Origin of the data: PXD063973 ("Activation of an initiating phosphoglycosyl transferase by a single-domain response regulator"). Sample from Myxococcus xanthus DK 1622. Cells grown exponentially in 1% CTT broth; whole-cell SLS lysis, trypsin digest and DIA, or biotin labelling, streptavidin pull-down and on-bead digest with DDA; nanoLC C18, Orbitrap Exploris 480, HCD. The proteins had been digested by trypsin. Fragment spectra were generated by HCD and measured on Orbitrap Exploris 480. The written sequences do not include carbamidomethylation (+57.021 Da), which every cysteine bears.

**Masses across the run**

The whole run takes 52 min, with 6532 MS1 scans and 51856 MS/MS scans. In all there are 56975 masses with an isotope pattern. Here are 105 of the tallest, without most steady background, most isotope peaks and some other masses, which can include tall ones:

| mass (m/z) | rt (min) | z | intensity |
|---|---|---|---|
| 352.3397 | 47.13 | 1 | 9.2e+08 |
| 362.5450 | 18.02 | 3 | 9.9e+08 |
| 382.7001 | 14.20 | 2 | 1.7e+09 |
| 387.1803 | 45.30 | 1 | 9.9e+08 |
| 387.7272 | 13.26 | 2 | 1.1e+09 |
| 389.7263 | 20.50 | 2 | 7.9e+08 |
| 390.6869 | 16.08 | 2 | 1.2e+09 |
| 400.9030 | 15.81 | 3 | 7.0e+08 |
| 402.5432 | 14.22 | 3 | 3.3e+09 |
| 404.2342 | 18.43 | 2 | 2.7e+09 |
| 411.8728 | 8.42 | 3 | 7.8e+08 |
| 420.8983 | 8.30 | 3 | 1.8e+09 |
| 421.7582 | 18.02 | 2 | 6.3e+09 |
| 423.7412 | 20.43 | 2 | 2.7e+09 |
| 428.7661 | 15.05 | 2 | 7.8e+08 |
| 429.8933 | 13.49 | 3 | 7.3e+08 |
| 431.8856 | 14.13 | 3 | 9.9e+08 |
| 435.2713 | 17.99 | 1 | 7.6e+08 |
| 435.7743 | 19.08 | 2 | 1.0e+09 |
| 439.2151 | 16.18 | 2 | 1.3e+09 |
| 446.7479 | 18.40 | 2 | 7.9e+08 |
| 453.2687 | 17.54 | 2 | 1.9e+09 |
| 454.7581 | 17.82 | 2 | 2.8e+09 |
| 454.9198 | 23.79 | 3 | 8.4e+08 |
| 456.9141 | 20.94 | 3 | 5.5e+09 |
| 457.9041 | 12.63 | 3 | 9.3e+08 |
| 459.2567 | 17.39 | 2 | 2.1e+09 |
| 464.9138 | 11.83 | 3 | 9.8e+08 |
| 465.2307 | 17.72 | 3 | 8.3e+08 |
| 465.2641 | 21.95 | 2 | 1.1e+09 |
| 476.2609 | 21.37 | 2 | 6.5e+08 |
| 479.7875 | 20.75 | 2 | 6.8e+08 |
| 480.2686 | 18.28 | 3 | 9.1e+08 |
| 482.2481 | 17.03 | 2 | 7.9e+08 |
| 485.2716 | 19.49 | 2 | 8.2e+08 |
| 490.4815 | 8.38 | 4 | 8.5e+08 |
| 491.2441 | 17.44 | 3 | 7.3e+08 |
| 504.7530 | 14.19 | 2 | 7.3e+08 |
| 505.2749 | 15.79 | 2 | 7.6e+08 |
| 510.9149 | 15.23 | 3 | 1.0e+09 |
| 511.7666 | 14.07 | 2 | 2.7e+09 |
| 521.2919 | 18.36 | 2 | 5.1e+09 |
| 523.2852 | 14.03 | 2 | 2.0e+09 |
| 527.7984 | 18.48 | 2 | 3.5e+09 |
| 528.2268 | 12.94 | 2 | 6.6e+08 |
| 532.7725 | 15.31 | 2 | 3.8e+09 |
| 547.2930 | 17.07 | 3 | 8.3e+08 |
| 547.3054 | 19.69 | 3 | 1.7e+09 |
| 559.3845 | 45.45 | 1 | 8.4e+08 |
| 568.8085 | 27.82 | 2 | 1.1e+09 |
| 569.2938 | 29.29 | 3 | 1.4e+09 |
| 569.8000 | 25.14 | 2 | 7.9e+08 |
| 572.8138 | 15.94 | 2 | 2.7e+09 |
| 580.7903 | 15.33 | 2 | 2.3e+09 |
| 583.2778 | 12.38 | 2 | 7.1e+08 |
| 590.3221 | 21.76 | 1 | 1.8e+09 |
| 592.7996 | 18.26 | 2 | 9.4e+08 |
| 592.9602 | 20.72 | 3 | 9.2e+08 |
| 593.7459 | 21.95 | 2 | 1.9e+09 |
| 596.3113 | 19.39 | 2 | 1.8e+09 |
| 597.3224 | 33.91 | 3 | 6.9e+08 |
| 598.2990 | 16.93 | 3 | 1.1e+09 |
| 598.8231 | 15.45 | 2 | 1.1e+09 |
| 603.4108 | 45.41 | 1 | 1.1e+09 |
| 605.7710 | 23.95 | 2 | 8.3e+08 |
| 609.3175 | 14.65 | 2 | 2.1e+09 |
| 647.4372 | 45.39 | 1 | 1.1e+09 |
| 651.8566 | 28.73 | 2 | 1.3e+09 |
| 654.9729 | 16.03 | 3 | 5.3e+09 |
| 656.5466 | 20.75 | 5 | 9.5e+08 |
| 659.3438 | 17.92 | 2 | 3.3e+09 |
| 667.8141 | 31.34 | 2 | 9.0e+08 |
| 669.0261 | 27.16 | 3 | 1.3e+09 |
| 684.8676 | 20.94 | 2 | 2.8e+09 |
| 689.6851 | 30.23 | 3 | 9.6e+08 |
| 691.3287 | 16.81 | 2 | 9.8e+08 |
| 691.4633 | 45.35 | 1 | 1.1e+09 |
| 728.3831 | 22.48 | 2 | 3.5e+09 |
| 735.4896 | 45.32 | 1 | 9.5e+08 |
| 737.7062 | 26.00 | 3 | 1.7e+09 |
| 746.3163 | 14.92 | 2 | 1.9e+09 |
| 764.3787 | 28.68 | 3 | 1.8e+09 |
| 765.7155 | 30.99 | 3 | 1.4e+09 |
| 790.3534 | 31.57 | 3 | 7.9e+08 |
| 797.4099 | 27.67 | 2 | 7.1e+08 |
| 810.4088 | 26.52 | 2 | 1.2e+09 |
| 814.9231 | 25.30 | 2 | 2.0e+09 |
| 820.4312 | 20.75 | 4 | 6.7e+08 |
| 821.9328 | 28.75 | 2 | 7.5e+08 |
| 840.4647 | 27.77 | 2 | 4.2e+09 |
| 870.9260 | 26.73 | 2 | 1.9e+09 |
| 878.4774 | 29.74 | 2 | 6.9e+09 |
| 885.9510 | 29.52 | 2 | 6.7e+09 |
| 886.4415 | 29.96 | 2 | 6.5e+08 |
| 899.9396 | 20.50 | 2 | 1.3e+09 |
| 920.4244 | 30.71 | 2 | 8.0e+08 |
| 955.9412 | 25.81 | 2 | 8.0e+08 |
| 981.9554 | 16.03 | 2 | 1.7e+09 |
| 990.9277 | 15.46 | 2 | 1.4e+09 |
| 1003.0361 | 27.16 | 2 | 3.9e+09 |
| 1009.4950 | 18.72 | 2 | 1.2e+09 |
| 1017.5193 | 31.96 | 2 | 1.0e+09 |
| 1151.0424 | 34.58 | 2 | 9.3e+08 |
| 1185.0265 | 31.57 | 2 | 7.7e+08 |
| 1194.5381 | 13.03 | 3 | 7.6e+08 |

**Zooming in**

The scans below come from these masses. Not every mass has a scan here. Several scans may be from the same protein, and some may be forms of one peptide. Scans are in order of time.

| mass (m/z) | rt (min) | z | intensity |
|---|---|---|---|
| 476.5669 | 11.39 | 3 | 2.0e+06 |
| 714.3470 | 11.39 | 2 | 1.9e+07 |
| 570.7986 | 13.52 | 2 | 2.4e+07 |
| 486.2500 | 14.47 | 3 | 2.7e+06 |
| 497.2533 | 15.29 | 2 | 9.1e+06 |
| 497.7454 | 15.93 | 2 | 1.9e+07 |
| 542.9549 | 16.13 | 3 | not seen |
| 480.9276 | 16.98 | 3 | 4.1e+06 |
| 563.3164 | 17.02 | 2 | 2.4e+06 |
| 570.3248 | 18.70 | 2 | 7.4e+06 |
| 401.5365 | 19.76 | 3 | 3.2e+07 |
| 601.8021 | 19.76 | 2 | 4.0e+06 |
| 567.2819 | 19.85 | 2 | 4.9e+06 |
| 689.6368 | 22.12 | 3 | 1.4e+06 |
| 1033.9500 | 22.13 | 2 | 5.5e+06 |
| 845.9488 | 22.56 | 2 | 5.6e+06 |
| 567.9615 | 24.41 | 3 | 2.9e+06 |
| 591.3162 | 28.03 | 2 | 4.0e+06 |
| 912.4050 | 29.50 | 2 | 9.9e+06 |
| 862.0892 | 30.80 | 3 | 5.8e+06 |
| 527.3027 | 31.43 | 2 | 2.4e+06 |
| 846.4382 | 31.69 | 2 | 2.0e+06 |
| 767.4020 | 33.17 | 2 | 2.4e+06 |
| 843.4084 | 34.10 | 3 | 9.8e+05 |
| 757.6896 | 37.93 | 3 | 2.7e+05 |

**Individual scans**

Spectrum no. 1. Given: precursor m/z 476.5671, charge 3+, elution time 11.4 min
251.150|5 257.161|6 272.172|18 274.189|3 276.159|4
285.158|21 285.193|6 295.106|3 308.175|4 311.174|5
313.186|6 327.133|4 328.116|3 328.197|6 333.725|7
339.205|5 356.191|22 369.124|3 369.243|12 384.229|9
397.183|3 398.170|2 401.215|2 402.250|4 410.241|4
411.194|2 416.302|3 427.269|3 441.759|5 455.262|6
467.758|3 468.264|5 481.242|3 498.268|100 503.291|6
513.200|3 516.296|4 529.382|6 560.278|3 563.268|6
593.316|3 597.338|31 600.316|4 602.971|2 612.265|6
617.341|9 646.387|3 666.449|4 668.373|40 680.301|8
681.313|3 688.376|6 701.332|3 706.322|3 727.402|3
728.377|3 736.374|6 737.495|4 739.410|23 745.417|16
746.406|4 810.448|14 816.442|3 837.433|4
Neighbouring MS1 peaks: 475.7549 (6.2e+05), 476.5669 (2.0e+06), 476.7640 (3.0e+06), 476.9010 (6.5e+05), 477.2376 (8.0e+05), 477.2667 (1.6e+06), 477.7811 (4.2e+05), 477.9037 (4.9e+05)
Peptide call: AVDPDNAGANTQVR 0.90
Protein: Alkaline phosphatase (MXAN_1389, Q1DCH7)
Ions assigned: {"y5": 617.341, "y4": 503.291, "y2-NH3": 257.161, "b6": 612.265, "y11-NH3^2+": 563.268, "y6": 688.376, "y3": 402.250, "y5-NH3": 600.316, "y7-NH3": 728.377, "y8": 816.442, "y2": 274.189}
Probable second peptide in the scan: AAAAAVPPER [z=2] - b4 285.158, y3 401.215, b6 455.262, y4 498.268, y5 597.338, y6 668.373, y7 739.410, y8 810.448

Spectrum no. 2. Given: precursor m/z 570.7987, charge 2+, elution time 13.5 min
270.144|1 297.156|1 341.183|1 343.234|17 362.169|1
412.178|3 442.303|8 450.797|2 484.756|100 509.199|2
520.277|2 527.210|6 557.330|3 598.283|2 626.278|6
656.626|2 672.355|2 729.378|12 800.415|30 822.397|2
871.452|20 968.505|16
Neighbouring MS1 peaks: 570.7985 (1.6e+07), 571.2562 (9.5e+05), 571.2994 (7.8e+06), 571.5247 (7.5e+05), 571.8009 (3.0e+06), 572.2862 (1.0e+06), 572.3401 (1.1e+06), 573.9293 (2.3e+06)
Peptide call: TAPAAGDDVPVK 0.99
Protein: Alkaline phosphatase (MXAN_1389, Q1DCH7)
Ions assigned: {"y10^2+": 484.756, "y8": 800.415, "y9": 871.452, "y3": 343.234, "y10": 968.505, "y7": 729.378, "y4": 442.303, "internal PAAGDD": 527.210, "y5": 557.330, "y11^2+": 520.277, "y6": 672.355, "b3": 270.144, "internal PAAG": 297.156, "b4": 341.183}

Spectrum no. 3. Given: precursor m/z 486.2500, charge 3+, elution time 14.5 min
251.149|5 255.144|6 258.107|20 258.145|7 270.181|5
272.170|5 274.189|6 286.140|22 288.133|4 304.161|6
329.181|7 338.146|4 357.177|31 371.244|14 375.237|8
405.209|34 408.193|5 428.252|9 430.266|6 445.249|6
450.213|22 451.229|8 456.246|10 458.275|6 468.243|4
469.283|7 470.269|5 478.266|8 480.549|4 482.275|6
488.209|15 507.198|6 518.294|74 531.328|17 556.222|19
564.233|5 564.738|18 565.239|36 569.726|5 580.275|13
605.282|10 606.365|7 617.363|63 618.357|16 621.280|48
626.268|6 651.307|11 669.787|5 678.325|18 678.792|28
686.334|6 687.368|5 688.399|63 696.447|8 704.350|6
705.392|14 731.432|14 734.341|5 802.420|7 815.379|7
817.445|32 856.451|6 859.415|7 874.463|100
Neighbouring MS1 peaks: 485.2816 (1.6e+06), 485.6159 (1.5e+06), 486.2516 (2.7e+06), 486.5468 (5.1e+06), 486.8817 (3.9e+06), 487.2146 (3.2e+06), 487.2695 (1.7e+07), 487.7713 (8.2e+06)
Peptide call: HAELEATSSGVTVR 0.90
Protein: FHA domain/tetratricopeptide repeat protein (MXAN_3108, Q1D7R2)
Ions assigned: {"y5": 531.328, "y6": 618.357, "y7": 705.392, "b5": 580.275, "b6": 651.307, "y3": 375.237, "b4": 451.229, "y2": 274.189, "b7-H2O": 734.341, "b3": 338.146}

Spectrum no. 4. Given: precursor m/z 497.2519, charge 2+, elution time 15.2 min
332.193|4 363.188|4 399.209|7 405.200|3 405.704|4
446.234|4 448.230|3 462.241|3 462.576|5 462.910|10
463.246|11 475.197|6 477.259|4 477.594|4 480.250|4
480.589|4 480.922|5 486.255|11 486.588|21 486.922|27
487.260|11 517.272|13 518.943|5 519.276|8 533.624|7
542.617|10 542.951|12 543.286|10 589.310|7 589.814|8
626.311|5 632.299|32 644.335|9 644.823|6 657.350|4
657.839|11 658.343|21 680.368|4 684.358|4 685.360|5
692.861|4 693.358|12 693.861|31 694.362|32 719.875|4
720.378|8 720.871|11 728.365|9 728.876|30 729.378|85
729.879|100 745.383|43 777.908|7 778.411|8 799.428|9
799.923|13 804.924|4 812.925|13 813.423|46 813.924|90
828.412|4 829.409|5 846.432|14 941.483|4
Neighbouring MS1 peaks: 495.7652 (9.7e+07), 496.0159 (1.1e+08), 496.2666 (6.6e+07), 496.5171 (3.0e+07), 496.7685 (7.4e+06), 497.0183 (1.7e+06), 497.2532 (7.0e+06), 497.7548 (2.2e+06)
Peptide call: FTIDANGQK 0.90
Protein: Alkaline phosphatase (MXAN_1389, Q1DCH7)
Ions assigned: {"y7": 745.383, "y6": 632.299, "y8": 846.432, "y5": 517.272, "y8-NH3": 829.409, "y4": 446.234, "y3": 332.193}

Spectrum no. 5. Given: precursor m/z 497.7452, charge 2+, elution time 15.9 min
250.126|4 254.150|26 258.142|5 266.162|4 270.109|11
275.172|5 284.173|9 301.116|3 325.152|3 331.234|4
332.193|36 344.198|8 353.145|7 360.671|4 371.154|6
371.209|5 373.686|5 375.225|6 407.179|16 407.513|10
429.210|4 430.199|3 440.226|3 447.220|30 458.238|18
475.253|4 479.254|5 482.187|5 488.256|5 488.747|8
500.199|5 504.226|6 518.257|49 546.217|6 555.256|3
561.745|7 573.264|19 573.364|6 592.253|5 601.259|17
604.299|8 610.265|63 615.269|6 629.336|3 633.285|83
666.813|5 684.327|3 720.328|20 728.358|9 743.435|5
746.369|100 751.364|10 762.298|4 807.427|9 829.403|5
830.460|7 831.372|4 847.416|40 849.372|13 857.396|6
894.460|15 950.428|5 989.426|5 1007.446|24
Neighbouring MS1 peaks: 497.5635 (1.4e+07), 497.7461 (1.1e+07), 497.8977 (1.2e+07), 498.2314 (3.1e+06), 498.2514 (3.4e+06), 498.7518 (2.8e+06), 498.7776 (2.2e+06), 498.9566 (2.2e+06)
Relative to scan 4, this peptide measures about 0.99 Da heavier. The peaks in common include scan 4's y3. Shifted by that mass: that scan's y4 to 447.220, y5 to 518.257, y6 to 633.285, y7 to 746.369, y8 to 847.416.
Peptide call: FTIDAN(+0.98)GQK 0.99
Protein: Alkaline phosphatase (MXAN_1389, Q1DCH7)
Ions assigned: {"y7": 746.369, "y6": 633.285, "y5": 518.257, "y8": 847.416, "y3": 332.193, "y4": 447.220, "b7": 720.328, "y7-H2O": 728.358, "b3-H2O": 344.198, "y6-H2O": 615.269, "y2-NH3": 258.142, "y8-H2O": 829.403, "y7^2+": 373.686, "y2": 275.172, "y4-H2O": 429.210, "internal N(+0.98)GQ": 301.116}

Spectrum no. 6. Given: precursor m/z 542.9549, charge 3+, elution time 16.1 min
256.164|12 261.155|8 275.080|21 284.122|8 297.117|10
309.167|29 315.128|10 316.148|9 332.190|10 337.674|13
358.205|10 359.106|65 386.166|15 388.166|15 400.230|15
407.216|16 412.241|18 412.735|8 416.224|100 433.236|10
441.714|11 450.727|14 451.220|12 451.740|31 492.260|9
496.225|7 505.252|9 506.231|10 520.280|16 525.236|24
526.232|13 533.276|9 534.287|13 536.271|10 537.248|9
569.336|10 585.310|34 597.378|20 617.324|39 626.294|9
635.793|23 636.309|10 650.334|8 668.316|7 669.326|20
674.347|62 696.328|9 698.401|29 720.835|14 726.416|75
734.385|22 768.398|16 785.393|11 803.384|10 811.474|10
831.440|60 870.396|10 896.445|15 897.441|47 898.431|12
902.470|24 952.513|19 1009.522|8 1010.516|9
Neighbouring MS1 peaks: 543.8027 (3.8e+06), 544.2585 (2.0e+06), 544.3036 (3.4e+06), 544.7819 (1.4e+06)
Peptide call: VLRIDEPEGPSTAGGK picked at isotope +1 0.99
Protein: Uncharacterized protein (MXAN_6189, Q1CZ53)
Ions assigned: {"b6": 726.416, "y8": 674.347, "y7": 617.324, "y7^2+": 309.167, "b5": 597.378, "b8": 952.513, "b7^2+": 412.241, "y6": 520.280, "y10^2+": 450.727, "y8^2+": 337.674, "y10-H2O^2+": 441.714, "y9-H2O": 785.393, "y5": 433.236, "y4": 332.190, "y9": 803.384, "y11-H2O^2+": 506.231, "internal PEG": 284.122, "b9": 1009.522, "y3": 261.155}

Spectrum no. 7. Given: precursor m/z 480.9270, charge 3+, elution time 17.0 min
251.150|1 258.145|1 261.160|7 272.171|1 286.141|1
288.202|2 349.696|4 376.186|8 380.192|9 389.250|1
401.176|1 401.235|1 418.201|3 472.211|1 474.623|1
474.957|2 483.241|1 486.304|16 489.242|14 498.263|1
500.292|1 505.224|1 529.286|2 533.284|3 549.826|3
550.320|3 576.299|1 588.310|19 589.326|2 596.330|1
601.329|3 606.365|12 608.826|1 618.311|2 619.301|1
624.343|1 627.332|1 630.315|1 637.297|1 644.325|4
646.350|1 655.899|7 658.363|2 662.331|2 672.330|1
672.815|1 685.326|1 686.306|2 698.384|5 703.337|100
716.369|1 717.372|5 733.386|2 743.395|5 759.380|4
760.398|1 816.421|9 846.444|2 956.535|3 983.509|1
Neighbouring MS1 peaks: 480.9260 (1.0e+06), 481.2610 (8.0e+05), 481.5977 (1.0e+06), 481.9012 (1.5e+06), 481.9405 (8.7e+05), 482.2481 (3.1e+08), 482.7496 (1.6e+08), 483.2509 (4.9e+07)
Peptide call: LSEKADVPDPTLR 0.90
Protein: Alkaline phosphatase (MXAN_1389, Q1DCH7)
Ions assigned: {"y4": 486.304, "b7": 743.395, "y6": 698.384, "y6^2+": 349.696, "b6": 644.325, "y5": 601.329, "y2": 288.202, "y3": 389.250, "y9": 983.509}

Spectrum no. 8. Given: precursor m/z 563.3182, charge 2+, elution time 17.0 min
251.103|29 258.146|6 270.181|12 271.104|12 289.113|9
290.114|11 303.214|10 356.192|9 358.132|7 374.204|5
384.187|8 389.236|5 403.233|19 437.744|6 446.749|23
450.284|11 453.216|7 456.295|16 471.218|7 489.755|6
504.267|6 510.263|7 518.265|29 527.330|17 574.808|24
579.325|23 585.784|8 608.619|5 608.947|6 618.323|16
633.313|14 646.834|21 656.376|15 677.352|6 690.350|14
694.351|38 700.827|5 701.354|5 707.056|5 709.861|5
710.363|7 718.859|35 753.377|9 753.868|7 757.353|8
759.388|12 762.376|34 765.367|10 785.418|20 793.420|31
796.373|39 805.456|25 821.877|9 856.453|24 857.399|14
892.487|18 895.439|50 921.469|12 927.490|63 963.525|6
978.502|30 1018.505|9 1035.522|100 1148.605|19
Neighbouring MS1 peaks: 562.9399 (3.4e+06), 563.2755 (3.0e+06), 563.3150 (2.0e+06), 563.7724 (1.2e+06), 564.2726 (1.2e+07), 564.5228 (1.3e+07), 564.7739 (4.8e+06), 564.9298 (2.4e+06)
Peptide call: VVAAEEAPALR 0.99
Protein: Uncharacterized protein (MXAN_6189, Q1CZ53)
Ions assigned: {"y9": 927.490, "y8": 856.453, "y7": 785.418, "y5": 527.330, "y4": 456.295, "y6": 656.376, "b3": 270.181}
Probable second peptide in the scan: YSGSGSLGGQVDEFKR [z=3] - b2 251.103, y2 303.214, y3 450.284, y4 579.325, y5 694.351, y6 793.420, y8 978.502, y9 1035.522, y10 1148.605

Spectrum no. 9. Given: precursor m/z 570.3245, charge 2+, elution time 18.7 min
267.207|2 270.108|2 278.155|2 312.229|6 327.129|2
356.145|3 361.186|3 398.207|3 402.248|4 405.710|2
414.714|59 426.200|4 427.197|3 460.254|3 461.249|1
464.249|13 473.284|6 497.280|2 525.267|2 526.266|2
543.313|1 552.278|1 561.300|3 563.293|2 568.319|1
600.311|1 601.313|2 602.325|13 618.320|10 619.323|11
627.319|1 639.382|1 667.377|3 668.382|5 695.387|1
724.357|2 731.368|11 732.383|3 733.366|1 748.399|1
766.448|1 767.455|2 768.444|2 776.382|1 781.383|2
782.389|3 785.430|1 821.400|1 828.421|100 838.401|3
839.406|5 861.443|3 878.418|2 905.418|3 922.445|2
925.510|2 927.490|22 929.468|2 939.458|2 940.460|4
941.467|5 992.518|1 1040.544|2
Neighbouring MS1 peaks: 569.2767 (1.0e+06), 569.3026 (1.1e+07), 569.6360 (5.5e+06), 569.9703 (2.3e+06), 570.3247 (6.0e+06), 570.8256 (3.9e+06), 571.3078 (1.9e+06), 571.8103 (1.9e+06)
Peptide call: VIVPEEAGAVR 0.99
Protein: Uncharacterized protein (MXAN_6189, Q1CZ53)
Ions assigned: {"y8": 828.421, "y8^2+": 414.714, "y9": 927.490, "y9^2+": 464.249, "y6": 602.325, "y7": 731.368, "y5": 473.284, "b3": 312.229, "y4": 402.248, "internal PEE": 356.145, "y8-H2O^2+": 405.710}
Probable second peptide in the scan: KIPGDGVVTGYGTVEGR [z=3] - y3 361.186, y4 460.254, y5 561.300, y6 618.320, b7 667.377, b8 766.448, y7 781.383, y8 838.401, y9 939.458

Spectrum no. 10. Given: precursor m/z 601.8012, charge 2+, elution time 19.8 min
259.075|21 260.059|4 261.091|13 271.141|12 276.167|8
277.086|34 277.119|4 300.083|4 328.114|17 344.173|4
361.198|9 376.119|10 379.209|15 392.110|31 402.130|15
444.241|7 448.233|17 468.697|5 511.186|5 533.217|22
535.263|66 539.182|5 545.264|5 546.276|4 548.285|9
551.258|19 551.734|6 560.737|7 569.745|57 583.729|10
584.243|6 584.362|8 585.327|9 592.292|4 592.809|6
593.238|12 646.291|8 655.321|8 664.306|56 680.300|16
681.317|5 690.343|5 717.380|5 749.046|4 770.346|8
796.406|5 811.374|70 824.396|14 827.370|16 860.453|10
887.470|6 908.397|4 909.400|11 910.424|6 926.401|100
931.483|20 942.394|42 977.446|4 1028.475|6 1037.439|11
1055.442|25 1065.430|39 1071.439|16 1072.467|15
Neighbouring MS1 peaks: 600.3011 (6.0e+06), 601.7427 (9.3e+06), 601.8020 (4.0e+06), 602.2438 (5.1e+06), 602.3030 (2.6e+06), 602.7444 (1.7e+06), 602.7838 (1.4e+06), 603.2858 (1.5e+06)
Peptide call: IYRDFEFGR 0.90
Protein: Alkaline phosphatase (MXAN_1389, Q1DCH7)
Ions assigned: {"y3": 379.209, "b6": 824.396, "b4": 548.285, "y5": 655.321, "y6": 770.346, "b8": 1028.475, "a6": 796.406, "y8^2+": 545.264}
Probable second peptide in the scan: M(+15.99)EDFESSWR [z=2] - b2 277.086, y2 361.198, b3 392.110, y3 448.233, y4 535.263, b4 539.182, y5 664.306, y6 811.374, y7 926.401, y8 1055.442

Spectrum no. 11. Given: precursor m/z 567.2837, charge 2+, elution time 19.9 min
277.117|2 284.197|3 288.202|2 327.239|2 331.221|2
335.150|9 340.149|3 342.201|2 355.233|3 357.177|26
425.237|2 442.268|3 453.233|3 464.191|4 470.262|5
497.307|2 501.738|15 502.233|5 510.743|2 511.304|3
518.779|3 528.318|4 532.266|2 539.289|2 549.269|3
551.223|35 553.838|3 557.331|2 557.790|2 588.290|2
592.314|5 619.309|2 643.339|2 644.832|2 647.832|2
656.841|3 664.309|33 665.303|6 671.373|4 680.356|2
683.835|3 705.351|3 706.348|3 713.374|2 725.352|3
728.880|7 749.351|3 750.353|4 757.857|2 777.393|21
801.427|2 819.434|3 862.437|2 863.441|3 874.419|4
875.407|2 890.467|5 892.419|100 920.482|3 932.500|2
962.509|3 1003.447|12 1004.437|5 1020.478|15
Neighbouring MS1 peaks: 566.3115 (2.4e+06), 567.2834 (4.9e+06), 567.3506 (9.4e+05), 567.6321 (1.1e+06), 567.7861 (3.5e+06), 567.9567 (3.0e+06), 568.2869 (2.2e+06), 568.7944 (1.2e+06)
Peptide call: IQDLLSECR 0.99
Protein: FHA domain/tetratricopeptide repeat protein (MXAN_3108, Q1D7R2)
Ions assigned: {"y7": 892.419, "y4": 551.223, "y5": 664.309, "b3": 357.177, "y6": 777.393, "y8-H2O^2+": 501.738, "y8": 1020.478, "y8-NH3": 1003.447, "y2": 335.150, "b4": 470.262, "y8-NH3^2+": 502.233, "y3": 464.191, "a4": 442.268, "b3-NH3": 340.149, "b4-NH3": 453.233, "y8^2+": 510.743, "internal DLL": 342.201}

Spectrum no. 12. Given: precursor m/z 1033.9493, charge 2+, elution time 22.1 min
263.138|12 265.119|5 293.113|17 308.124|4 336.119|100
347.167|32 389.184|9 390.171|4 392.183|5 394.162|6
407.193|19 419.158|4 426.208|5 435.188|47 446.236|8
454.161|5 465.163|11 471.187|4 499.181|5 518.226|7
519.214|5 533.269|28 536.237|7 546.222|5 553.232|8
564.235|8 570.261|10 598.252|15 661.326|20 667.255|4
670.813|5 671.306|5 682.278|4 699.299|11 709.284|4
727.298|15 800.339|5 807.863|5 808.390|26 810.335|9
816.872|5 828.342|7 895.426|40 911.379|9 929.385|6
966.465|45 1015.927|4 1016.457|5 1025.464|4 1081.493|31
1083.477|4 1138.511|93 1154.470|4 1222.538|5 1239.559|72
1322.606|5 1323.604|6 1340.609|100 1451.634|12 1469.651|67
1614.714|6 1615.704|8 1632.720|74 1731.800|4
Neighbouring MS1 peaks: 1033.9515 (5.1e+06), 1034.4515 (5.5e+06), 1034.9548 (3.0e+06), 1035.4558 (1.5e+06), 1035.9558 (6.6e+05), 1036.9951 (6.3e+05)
Peptide call: GDYVYETTGDASFQSVDGR 0.99
Protein: Alkaline phosphatase (MXAN_1389, Q1DCH7)
Ions assigned: {"y13": 1340.609, "b3": 336.119, "y11": 1138.511, "y15": 1632.720, "y12": 1239.559, "y14": 1469.651, "b4": 435.188, "y9": 966.465, "y8": 895.426, "y3": 347.167, "y10": 1081.493, "y5": 533.269, "y7": 808.390, "y6": 661.326, "a4": 407.193, "internal YE": 293.113, "b5": 598.252, "b6": 727.298, "internal YV": 263.138, "y14-H2O": 1451.634, "a6": 699.299, "b8-H2O": 911.379, "b7-H2O": 810.335, "y15-H2O 13C": 1615.704, "y4": 446.236, "b7": 828.342, "internal YET": 394.162, "y15-H2O": 1614.714, "y13-H2O 13C": 1323.604, "b8": 929.385, "y13^2+": 670.813, "y15-H2O^2+": 807.863, "internal VYE": 392.183, "y13-H2O": 1322.606, "y12-NH3": 1222.538, "internal YE-CO": 265.119, "a3": 308.124, "b11-H2O": 1154.470, "b6-H2O": 709.284}

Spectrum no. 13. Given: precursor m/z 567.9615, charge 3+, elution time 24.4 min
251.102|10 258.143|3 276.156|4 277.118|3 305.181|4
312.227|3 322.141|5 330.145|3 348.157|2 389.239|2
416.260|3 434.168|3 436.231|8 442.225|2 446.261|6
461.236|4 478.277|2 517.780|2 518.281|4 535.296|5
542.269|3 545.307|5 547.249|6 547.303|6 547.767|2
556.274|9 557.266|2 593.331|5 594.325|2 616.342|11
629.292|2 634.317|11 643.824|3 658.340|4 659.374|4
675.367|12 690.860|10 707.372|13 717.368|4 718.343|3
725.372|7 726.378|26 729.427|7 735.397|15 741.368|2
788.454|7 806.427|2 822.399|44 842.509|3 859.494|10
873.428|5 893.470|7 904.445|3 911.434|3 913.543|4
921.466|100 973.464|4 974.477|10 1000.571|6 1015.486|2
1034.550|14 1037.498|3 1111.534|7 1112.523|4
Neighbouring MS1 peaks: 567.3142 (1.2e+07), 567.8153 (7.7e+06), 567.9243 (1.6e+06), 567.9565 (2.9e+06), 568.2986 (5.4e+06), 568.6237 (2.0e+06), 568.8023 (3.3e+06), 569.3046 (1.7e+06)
Peptide call: TMFANHSALLAEQLR 0.99
Protein: Uncharacterized protein (MXAN_6189, Q1CZ53)
Ions assigned: {"y13-H2O^2+": 726.378, "y13^2+": 735.397, "y5": 616.342, "y6": 729.427, "y9": 1000.571, "y4": 545.307, "y8": 913.543, "b9": 973.464, "y7": 842.509, "y3": 416.260, "b12^2+": 643.824}
Probable second peptide in the scan: VLVDNFGIEK [z=2] - y2 276.156, b3 312.227, y3 389.239, y4 446.261, y5 593.331, y6 707.372, y7 822.399, y8 921.466, y9 1034.550

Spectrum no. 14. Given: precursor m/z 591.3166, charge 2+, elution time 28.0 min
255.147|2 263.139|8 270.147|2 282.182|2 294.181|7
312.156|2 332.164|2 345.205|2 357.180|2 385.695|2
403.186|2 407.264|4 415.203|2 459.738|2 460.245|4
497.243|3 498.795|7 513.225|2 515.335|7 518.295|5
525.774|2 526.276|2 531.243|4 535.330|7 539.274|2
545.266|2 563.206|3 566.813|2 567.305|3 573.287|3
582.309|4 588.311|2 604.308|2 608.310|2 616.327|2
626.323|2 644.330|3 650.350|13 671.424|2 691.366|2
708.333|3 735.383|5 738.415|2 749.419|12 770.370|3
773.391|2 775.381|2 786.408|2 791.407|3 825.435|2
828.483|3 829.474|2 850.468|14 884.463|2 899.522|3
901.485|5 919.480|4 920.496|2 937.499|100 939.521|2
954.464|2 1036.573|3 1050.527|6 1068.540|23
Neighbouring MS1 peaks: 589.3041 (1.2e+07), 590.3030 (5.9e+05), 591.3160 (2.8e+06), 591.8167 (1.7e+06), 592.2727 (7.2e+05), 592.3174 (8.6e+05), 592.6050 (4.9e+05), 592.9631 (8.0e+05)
Peptide call: IMSTVDQLFK 0.99
Protein: FHA domain/tetratricopeptide repeat protein (MXAN_3108, Q1D7R2)
Ions assigned: {"y8": 937.499, "y9": 1068.540, "y7": 850.468, "y5": 650.350, "y6": 749.419, "y2": 294.181, "y9-H2O": 1050.527, "y4-NH3": 518.295, "y8-H2O": 919.480, "y3": 407.264, "y8-H2O^2+": 460.245, "parent-H2O^2+": 582.309, "b3": 332.164, "b4-H2O": 415.203}

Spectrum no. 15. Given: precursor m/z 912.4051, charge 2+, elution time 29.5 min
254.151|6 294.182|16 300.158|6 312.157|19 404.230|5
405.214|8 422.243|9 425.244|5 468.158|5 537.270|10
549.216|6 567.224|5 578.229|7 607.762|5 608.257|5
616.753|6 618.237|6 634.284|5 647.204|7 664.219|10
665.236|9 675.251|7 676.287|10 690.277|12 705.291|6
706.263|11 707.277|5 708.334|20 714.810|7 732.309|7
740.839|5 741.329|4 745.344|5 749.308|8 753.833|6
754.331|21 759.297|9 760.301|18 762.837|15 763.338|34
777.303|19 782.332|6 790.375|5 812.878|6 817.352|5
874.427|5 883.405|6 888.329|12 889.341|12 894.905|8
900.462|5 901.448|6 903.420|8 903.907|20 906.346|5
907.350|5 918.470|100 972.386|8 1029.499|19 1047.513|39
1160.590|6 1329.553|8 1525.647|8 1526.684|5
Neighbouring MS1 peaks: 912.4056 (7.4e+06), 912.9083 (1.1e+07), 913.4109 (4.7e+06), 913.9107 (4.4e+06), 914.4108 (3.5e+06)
Peptide call: no confident match

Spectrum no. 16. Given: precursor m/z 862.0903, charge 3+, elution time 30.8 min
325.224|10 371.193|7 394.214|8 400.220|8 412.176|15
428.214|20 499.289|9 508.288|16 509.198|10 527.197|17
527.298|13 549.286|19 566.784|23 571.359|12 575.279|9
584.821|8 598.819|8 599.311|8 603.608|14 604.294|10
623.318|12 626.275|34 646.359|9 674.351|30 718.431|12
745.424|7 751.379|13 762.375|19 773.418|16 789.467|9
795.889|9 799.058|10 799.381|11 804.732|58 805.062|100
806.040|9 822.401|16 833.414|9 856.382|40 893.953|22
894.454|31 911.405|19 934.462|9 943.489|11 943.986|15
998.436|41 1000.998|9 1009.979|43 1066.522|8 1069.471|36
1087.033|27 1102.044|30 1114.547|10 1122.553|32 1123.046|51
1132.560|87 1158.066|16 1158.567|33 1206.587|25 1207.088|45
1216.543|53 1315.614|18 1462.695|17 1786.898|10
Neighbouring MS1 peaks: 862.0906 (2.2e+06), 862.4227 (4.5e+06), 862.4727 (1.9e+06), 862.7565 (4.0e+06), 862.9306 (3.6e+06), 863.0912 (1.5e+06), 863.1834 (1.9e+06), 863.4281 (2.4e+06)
Peptide call: TAPAAGDDVPVKFVFASCQDYIGR 0.99
Protein: Alkaline phosphatase (MXAN_1389, Q1DCH7)
Ions assigned: {"y22^3+ 13C": 805.062, "y22^3+": 804.732, "y10": 1216.543, "y20^2+ 13C": 1123.046, "y22^2+ 13C": 1207.088, "y8": 998.436, "y9": 1069.471, "y21^2+ 13C": 1158.567, "y20^2+": 1122.553, "y15^2+ 13C": 894.454, "y19^2+": 1087.033, "y22^2+": 1206.587, "y15^2+": 893.953, "y7": 911.405, "y11": 1315.614, "y12": 1462.695, "y21^2+": 1158.066, "y4": 508.288, "y16^2+ 13C": 943.986, "y6": 751.379, "internal PVKFV": 571.359, "internal PVKFVF": 718.431, "y5": 623.318, "y16^2+": 943.489, "y15": 1786.898, "internal PVK": 325.224, "y17^2+": 1000.998, "y13^2+": 795.889, "b5-H2O": 394.214}
Probable second peptide in the scan: YDDAKGGDQYVRDDLPPLIAIPTTAGTGSEVGR [z=4] - y8 762.375, y9 833.414, y10 934.462, y12 1132.560

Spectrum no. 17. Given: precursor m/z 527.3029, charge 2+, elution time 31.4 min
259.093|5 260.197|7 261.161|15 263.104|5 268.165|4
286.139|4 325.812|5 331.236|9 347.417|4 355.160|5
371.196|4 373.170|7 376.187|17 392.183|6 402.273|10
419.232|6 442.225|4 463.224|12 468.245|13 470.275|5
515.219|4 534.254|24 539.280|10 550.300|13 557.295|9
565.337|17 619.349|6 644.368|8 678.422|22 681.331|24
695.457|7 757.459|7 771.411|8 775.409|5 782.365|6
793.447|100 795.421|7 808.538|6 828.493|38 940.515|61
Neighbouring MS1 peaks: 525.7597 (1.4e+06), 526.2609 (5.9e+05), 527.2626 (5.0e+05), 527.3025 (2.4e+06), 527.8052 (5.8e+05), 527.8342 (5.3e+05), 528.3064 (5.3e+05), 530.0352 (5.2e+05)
Peptide call: IFDLYAAIK 0.99
Protein: Alkaline phosphatase (MXAN_1389, Q1DCH7)
Ions assigned: {"y7": 793.447, "y8": 940.515, "y6": 678.422, "b3": 376.187, "y5": 565.337, "b2": 261.161, "internal DLYA": 463.224, "y4": 402.273, "y3": 331.236, "y2": 260.197, "internal LYAA": 419.232, "internal DLY": 392.183, "internal FD": 263.104}

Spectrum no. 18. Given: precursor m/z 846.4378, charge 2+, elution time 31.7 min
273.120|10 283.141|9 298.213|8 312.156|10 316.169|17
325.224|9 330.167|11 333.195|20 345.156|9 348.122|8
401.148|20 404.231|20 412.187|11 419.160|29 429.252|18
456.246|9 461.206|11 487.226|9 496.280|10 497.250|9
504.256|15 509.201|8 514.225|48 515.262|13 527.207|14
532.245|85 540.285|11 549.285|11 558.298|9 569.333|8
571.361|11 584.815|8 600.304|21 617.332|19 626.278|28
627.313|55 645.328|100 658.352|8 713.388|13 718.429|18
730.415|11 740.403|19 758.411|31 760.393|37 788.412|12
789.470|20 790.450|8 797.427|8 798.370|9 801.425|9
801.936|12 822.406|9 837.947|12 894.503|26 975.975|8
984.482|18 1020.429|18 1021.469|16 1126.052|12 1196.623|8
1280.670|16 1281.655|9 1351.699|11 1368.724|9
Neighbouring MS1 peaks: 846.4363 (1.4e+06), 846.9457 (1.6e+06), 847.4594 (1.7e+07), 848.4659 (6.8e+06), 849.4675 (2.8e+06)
Against scan 2, this peptide measures about 551.28 Da heavier. Shifted by that mass, divided by the ion's charge: scan 2's y3 to 894.503 (y8 here), y7 to 1280.670 (y12 here), y8 to 1351.699 (y13 here), y10^2+ to 760.393 (y15^2+ here).
Peptide call: TAPAAGDDVPVKFVFAS 0.75 or something else 0.25
Protein: Alkaline phosphatase (MXAN_1389, Q1DCH7), if the peptide is right
Ions assigned: {"y15^2+": 760.393, "b15^2+": 758.411, "y8": 894.503, "y12": 1280.670, "y13": 1351.699, "b14": 1368.724, "b9": 798.370}

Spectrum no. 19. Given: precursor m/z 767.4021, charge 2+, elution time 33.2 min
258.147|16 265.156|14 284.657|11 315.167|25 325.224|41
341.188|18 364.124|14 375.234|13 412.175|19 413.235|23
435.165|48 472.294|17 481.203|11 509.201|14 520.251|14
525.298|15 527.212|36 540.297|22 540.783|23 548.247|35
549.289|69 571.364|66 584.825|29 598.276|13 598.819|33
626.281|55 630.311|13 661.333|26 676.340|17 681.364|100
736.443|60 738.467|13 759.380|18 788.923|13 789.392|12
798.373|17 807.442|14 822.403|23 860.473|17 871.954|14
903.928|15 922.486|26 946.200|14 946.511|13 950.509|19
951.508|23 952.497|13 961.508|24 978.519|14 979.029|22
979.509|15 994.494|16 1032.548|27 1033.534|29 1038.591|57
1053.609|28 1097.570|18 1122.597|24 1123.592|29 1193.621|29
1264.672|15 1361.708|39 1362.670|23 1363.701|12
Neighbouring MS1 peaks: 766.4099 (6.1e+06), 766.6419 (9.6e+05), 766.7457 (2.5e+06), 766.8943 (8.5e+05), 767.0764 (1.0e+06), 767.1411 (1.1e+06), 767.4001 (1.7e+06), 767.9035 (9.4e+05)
Relative to scan 2, this peptide measures about 393.21 Da heavier. Recurring here: scan 2's b4. Moved by the same mass, divided by the ion's charge: that scan's y3 to 736.443 (y6 here), y8 to 1193.621 (y11 here), y9 to 1264.672 (y12 here), y10 to 1361.708 (y13 here), y10^2+ to 681.364 (y13^2+ here).
Peptide call: TAPAAGDDVPVKFVF 0.99
Protein: Alkaline phosphatase (MXAN_1389, Q1DCH7)
Ions assigned: {"y13^2+": 681.364, "internal PVKFV": 571.364, "y6": 736.443, "internal PVK": 325.224, "y13": 1361.708, "internal PAAGDD": 527.212, "b12 13C": 1123.592, "y11": 1193.621, "b12": 1122.597, "b4": 341.188, "b14-NH3^2+": 676.340, "b9": 798.373, "internal PVKF": 472.294, "b11": 994.494, "y12": 1264.672, "y2": 265.156}

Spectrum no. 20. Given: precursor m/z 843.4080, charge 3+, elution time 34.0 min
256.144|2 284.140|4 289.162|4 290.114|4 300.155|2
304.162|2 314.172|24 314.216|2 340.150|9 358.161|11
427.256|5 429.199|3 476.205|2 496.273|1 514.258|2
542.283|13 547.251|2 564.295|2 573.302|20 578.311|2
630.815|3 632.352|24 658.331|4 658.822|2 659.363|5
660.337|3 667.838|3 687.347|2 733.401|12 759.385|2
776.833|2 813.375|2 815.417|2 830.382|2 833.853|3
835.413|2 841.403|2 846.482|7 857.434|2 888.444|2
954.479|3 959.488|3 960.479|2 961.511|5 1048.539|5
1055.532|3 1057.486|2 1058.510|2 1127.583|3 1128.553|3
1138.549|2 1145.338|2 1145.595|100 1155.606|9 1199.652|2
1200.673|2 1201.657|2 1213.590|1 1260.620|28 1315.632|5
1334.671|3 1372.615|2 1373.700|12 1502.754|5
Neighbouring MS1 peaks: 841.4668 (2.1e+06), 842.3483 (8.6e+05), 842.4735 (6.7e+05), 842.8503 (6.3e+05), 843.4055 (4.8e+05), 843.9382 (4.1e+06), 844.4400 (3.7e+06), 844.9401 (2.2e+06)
Peptide call: QKMDANAAPWVCPVAEVLAGDER picked at isotope +1 0.90
Protein: FHA domain/tetratricopeptide repeat protein (MXAN_3108, Q1D7R2)
Ions assigned: {"y11": 1155.606, "y12": 1315.632, "y12^2+": 658.331, "y6": 660.337, "y9": 959.488, "y2": 304.162, "y8": 888.444, "b8": 830.382, "y11^2+": 578.311, "y5": 547.251, "b12": 1372.615, "y7": 759.385, "y4": 476.205}

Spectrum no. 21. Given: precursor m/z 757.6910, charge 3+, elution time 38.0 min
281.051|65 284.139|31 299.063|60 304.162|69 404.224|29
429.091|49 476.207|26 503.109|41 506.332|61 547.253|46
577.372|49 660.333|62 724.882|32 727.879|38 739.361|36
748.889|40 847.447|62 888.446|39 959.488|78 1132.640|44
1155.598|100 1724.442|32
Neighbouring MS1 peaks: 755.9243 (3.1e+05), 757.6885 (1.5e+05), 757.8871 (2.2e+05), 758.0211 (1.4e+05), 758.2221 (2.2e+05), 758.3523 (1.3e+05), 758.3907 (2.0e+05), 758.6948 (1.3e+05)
Peptide call: MDANAAPWVCPVAEVLAGDER 0.90
Protein: FHA domain/tetratricopeptide repeat protein (MXAN_3108, Q1D7R2)
Ions assigned: {"y11": 1155.598, "y9": 959.488, "y2": 304.162, "y6": 660.333, "y5": 547.253, "y8": 888.446, "internal PWVCPV": 739.361, "y4": 476.207}

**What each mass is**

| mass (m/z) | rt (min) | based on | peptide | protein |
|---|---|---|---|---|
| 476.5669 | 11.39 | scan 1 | AVDPDNAGANTQVR | Alkaline phosphatase (Q1DCH7) |
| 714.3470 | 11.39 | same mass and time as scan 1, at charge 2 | AVDPDNAGANTQVR | Alkaline phosphatase (Q1DCH7) |
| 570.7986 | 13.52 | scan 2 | TAPAAGDDVPVK | Alkaline phosphatase (Q1DCH7) |
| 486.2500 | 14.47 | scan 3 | HAELEATSSGVTVR | FHA domain/tetratricopeptide repeat protein (Q1D7R2) |
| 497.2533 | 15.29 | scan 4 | FTIDANGQK | Alkaline phosphatase (Q1DCH7) |
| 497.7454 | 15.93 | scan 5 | FTIDAN(+0.98)GQK | Alkaline phosphatase (Q1DCH7) |
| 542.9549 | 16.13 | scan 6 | VLRIDEPEGPSTAGGK picked at isotope +1 | Uncharacterized protein (Q1CZ53) |
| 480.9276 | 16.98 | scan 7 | LSEKADVPDPTLR | Alkaline phosphatase (Q1DCH7) |
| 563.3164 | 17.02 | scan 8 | VVAAEEAPALR | Uncharacterized protein (Q1CZ53) |
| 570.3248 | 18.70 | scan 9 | VIVPEEAGAVR | Uncharacterized protein (Q1CZ53) |
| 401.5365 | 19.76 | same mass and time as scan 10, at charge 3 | IYRDFEFGR | Alkaline phosphatase (Q1DCH7) |
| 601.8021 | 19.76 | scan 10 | IYRDFEFGR | Alkaline phosphatase (Q1DCH7) |
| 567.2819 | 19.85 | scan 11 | IQDLLSECR | FHA domain/tetratricopeptide repeat protein (Q1D7R2) |
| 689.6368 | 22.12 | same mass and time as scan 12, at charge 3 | GDYVYETTGDASFQSVDGR | Alkaline phosphatase (Q1DCH7) |
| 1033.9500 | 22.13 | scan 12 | GDYVYETTGDASFQSVDGR | Alkaline phosphatase (Q1DCH7) |
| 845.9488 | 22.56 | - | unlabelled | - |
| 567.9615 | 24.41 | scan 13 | TMFANHSALLAEQLR | Uncharacterized protein (Q1CZ53) |
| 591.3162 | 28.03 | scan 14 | IMSTVDQLFK | FHA domain/tetratricopeptide repeat protein (Q1D7R2) |
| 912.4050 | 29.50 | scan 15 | unlabelled | - |
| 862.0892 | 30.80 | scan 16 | TAPAAGDDVPVKFVFASCQDYIGR | Alkaline phosphatase (Q1DCH7) |
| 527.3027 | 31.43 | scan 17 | IFDLYAAIK | Alkaline phosphatase (Q1DCH7) |
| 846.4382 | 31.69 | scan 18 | TAPAAGDDVPVKFVFAS (uncertain) | Alkaline phosphatase (Q1DCH7), if the peptide is right |
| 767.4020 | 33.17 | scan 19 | TAPAAGDDVPVKFVF | Alkaline phosphatase (Q1DCH7) |
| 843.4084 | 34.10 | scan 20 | QKMDANAAPWVCPVAEVLAGDER picked at isotope +1 | FHA domain/tetratricopeptide repeat protein (Q1D7R2) |
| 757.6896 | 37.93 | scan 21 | MDANAAPWVCPVAEVLAGDER | FHA domain/tetratricopeptide repeat protein (Q1D7R2) |

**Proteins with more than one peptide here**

- Scans 1, 2, 4, 5, 7, 10, 12, 16, 17 and 19: 9 peptides of Alkaline phosphatase (MXAN_1389, Q1DCH7). These scans cover residues 84-97, 142-150, 160-183, 205-223, 342-350, 511-519 and 565-577 of its 741 residues. Scan 18 may belong here too.
- Scans 3, 11, 14, 20 and 21: 5 peptides of FHA domain/tetratricopeptide repeat protein (MXAN_3108, Q1D7R2). These scans cover residues 215-228, 340-348, 514-536 and 598-607 of its 743 residues.
- Scans 6, 8, 9 and 13: 4 peptides of Uncharacterized protein (MXAN_6189, Q1CZ53). These scans cover residues 183-208, 223-238 and 315-325 of its 362 residues.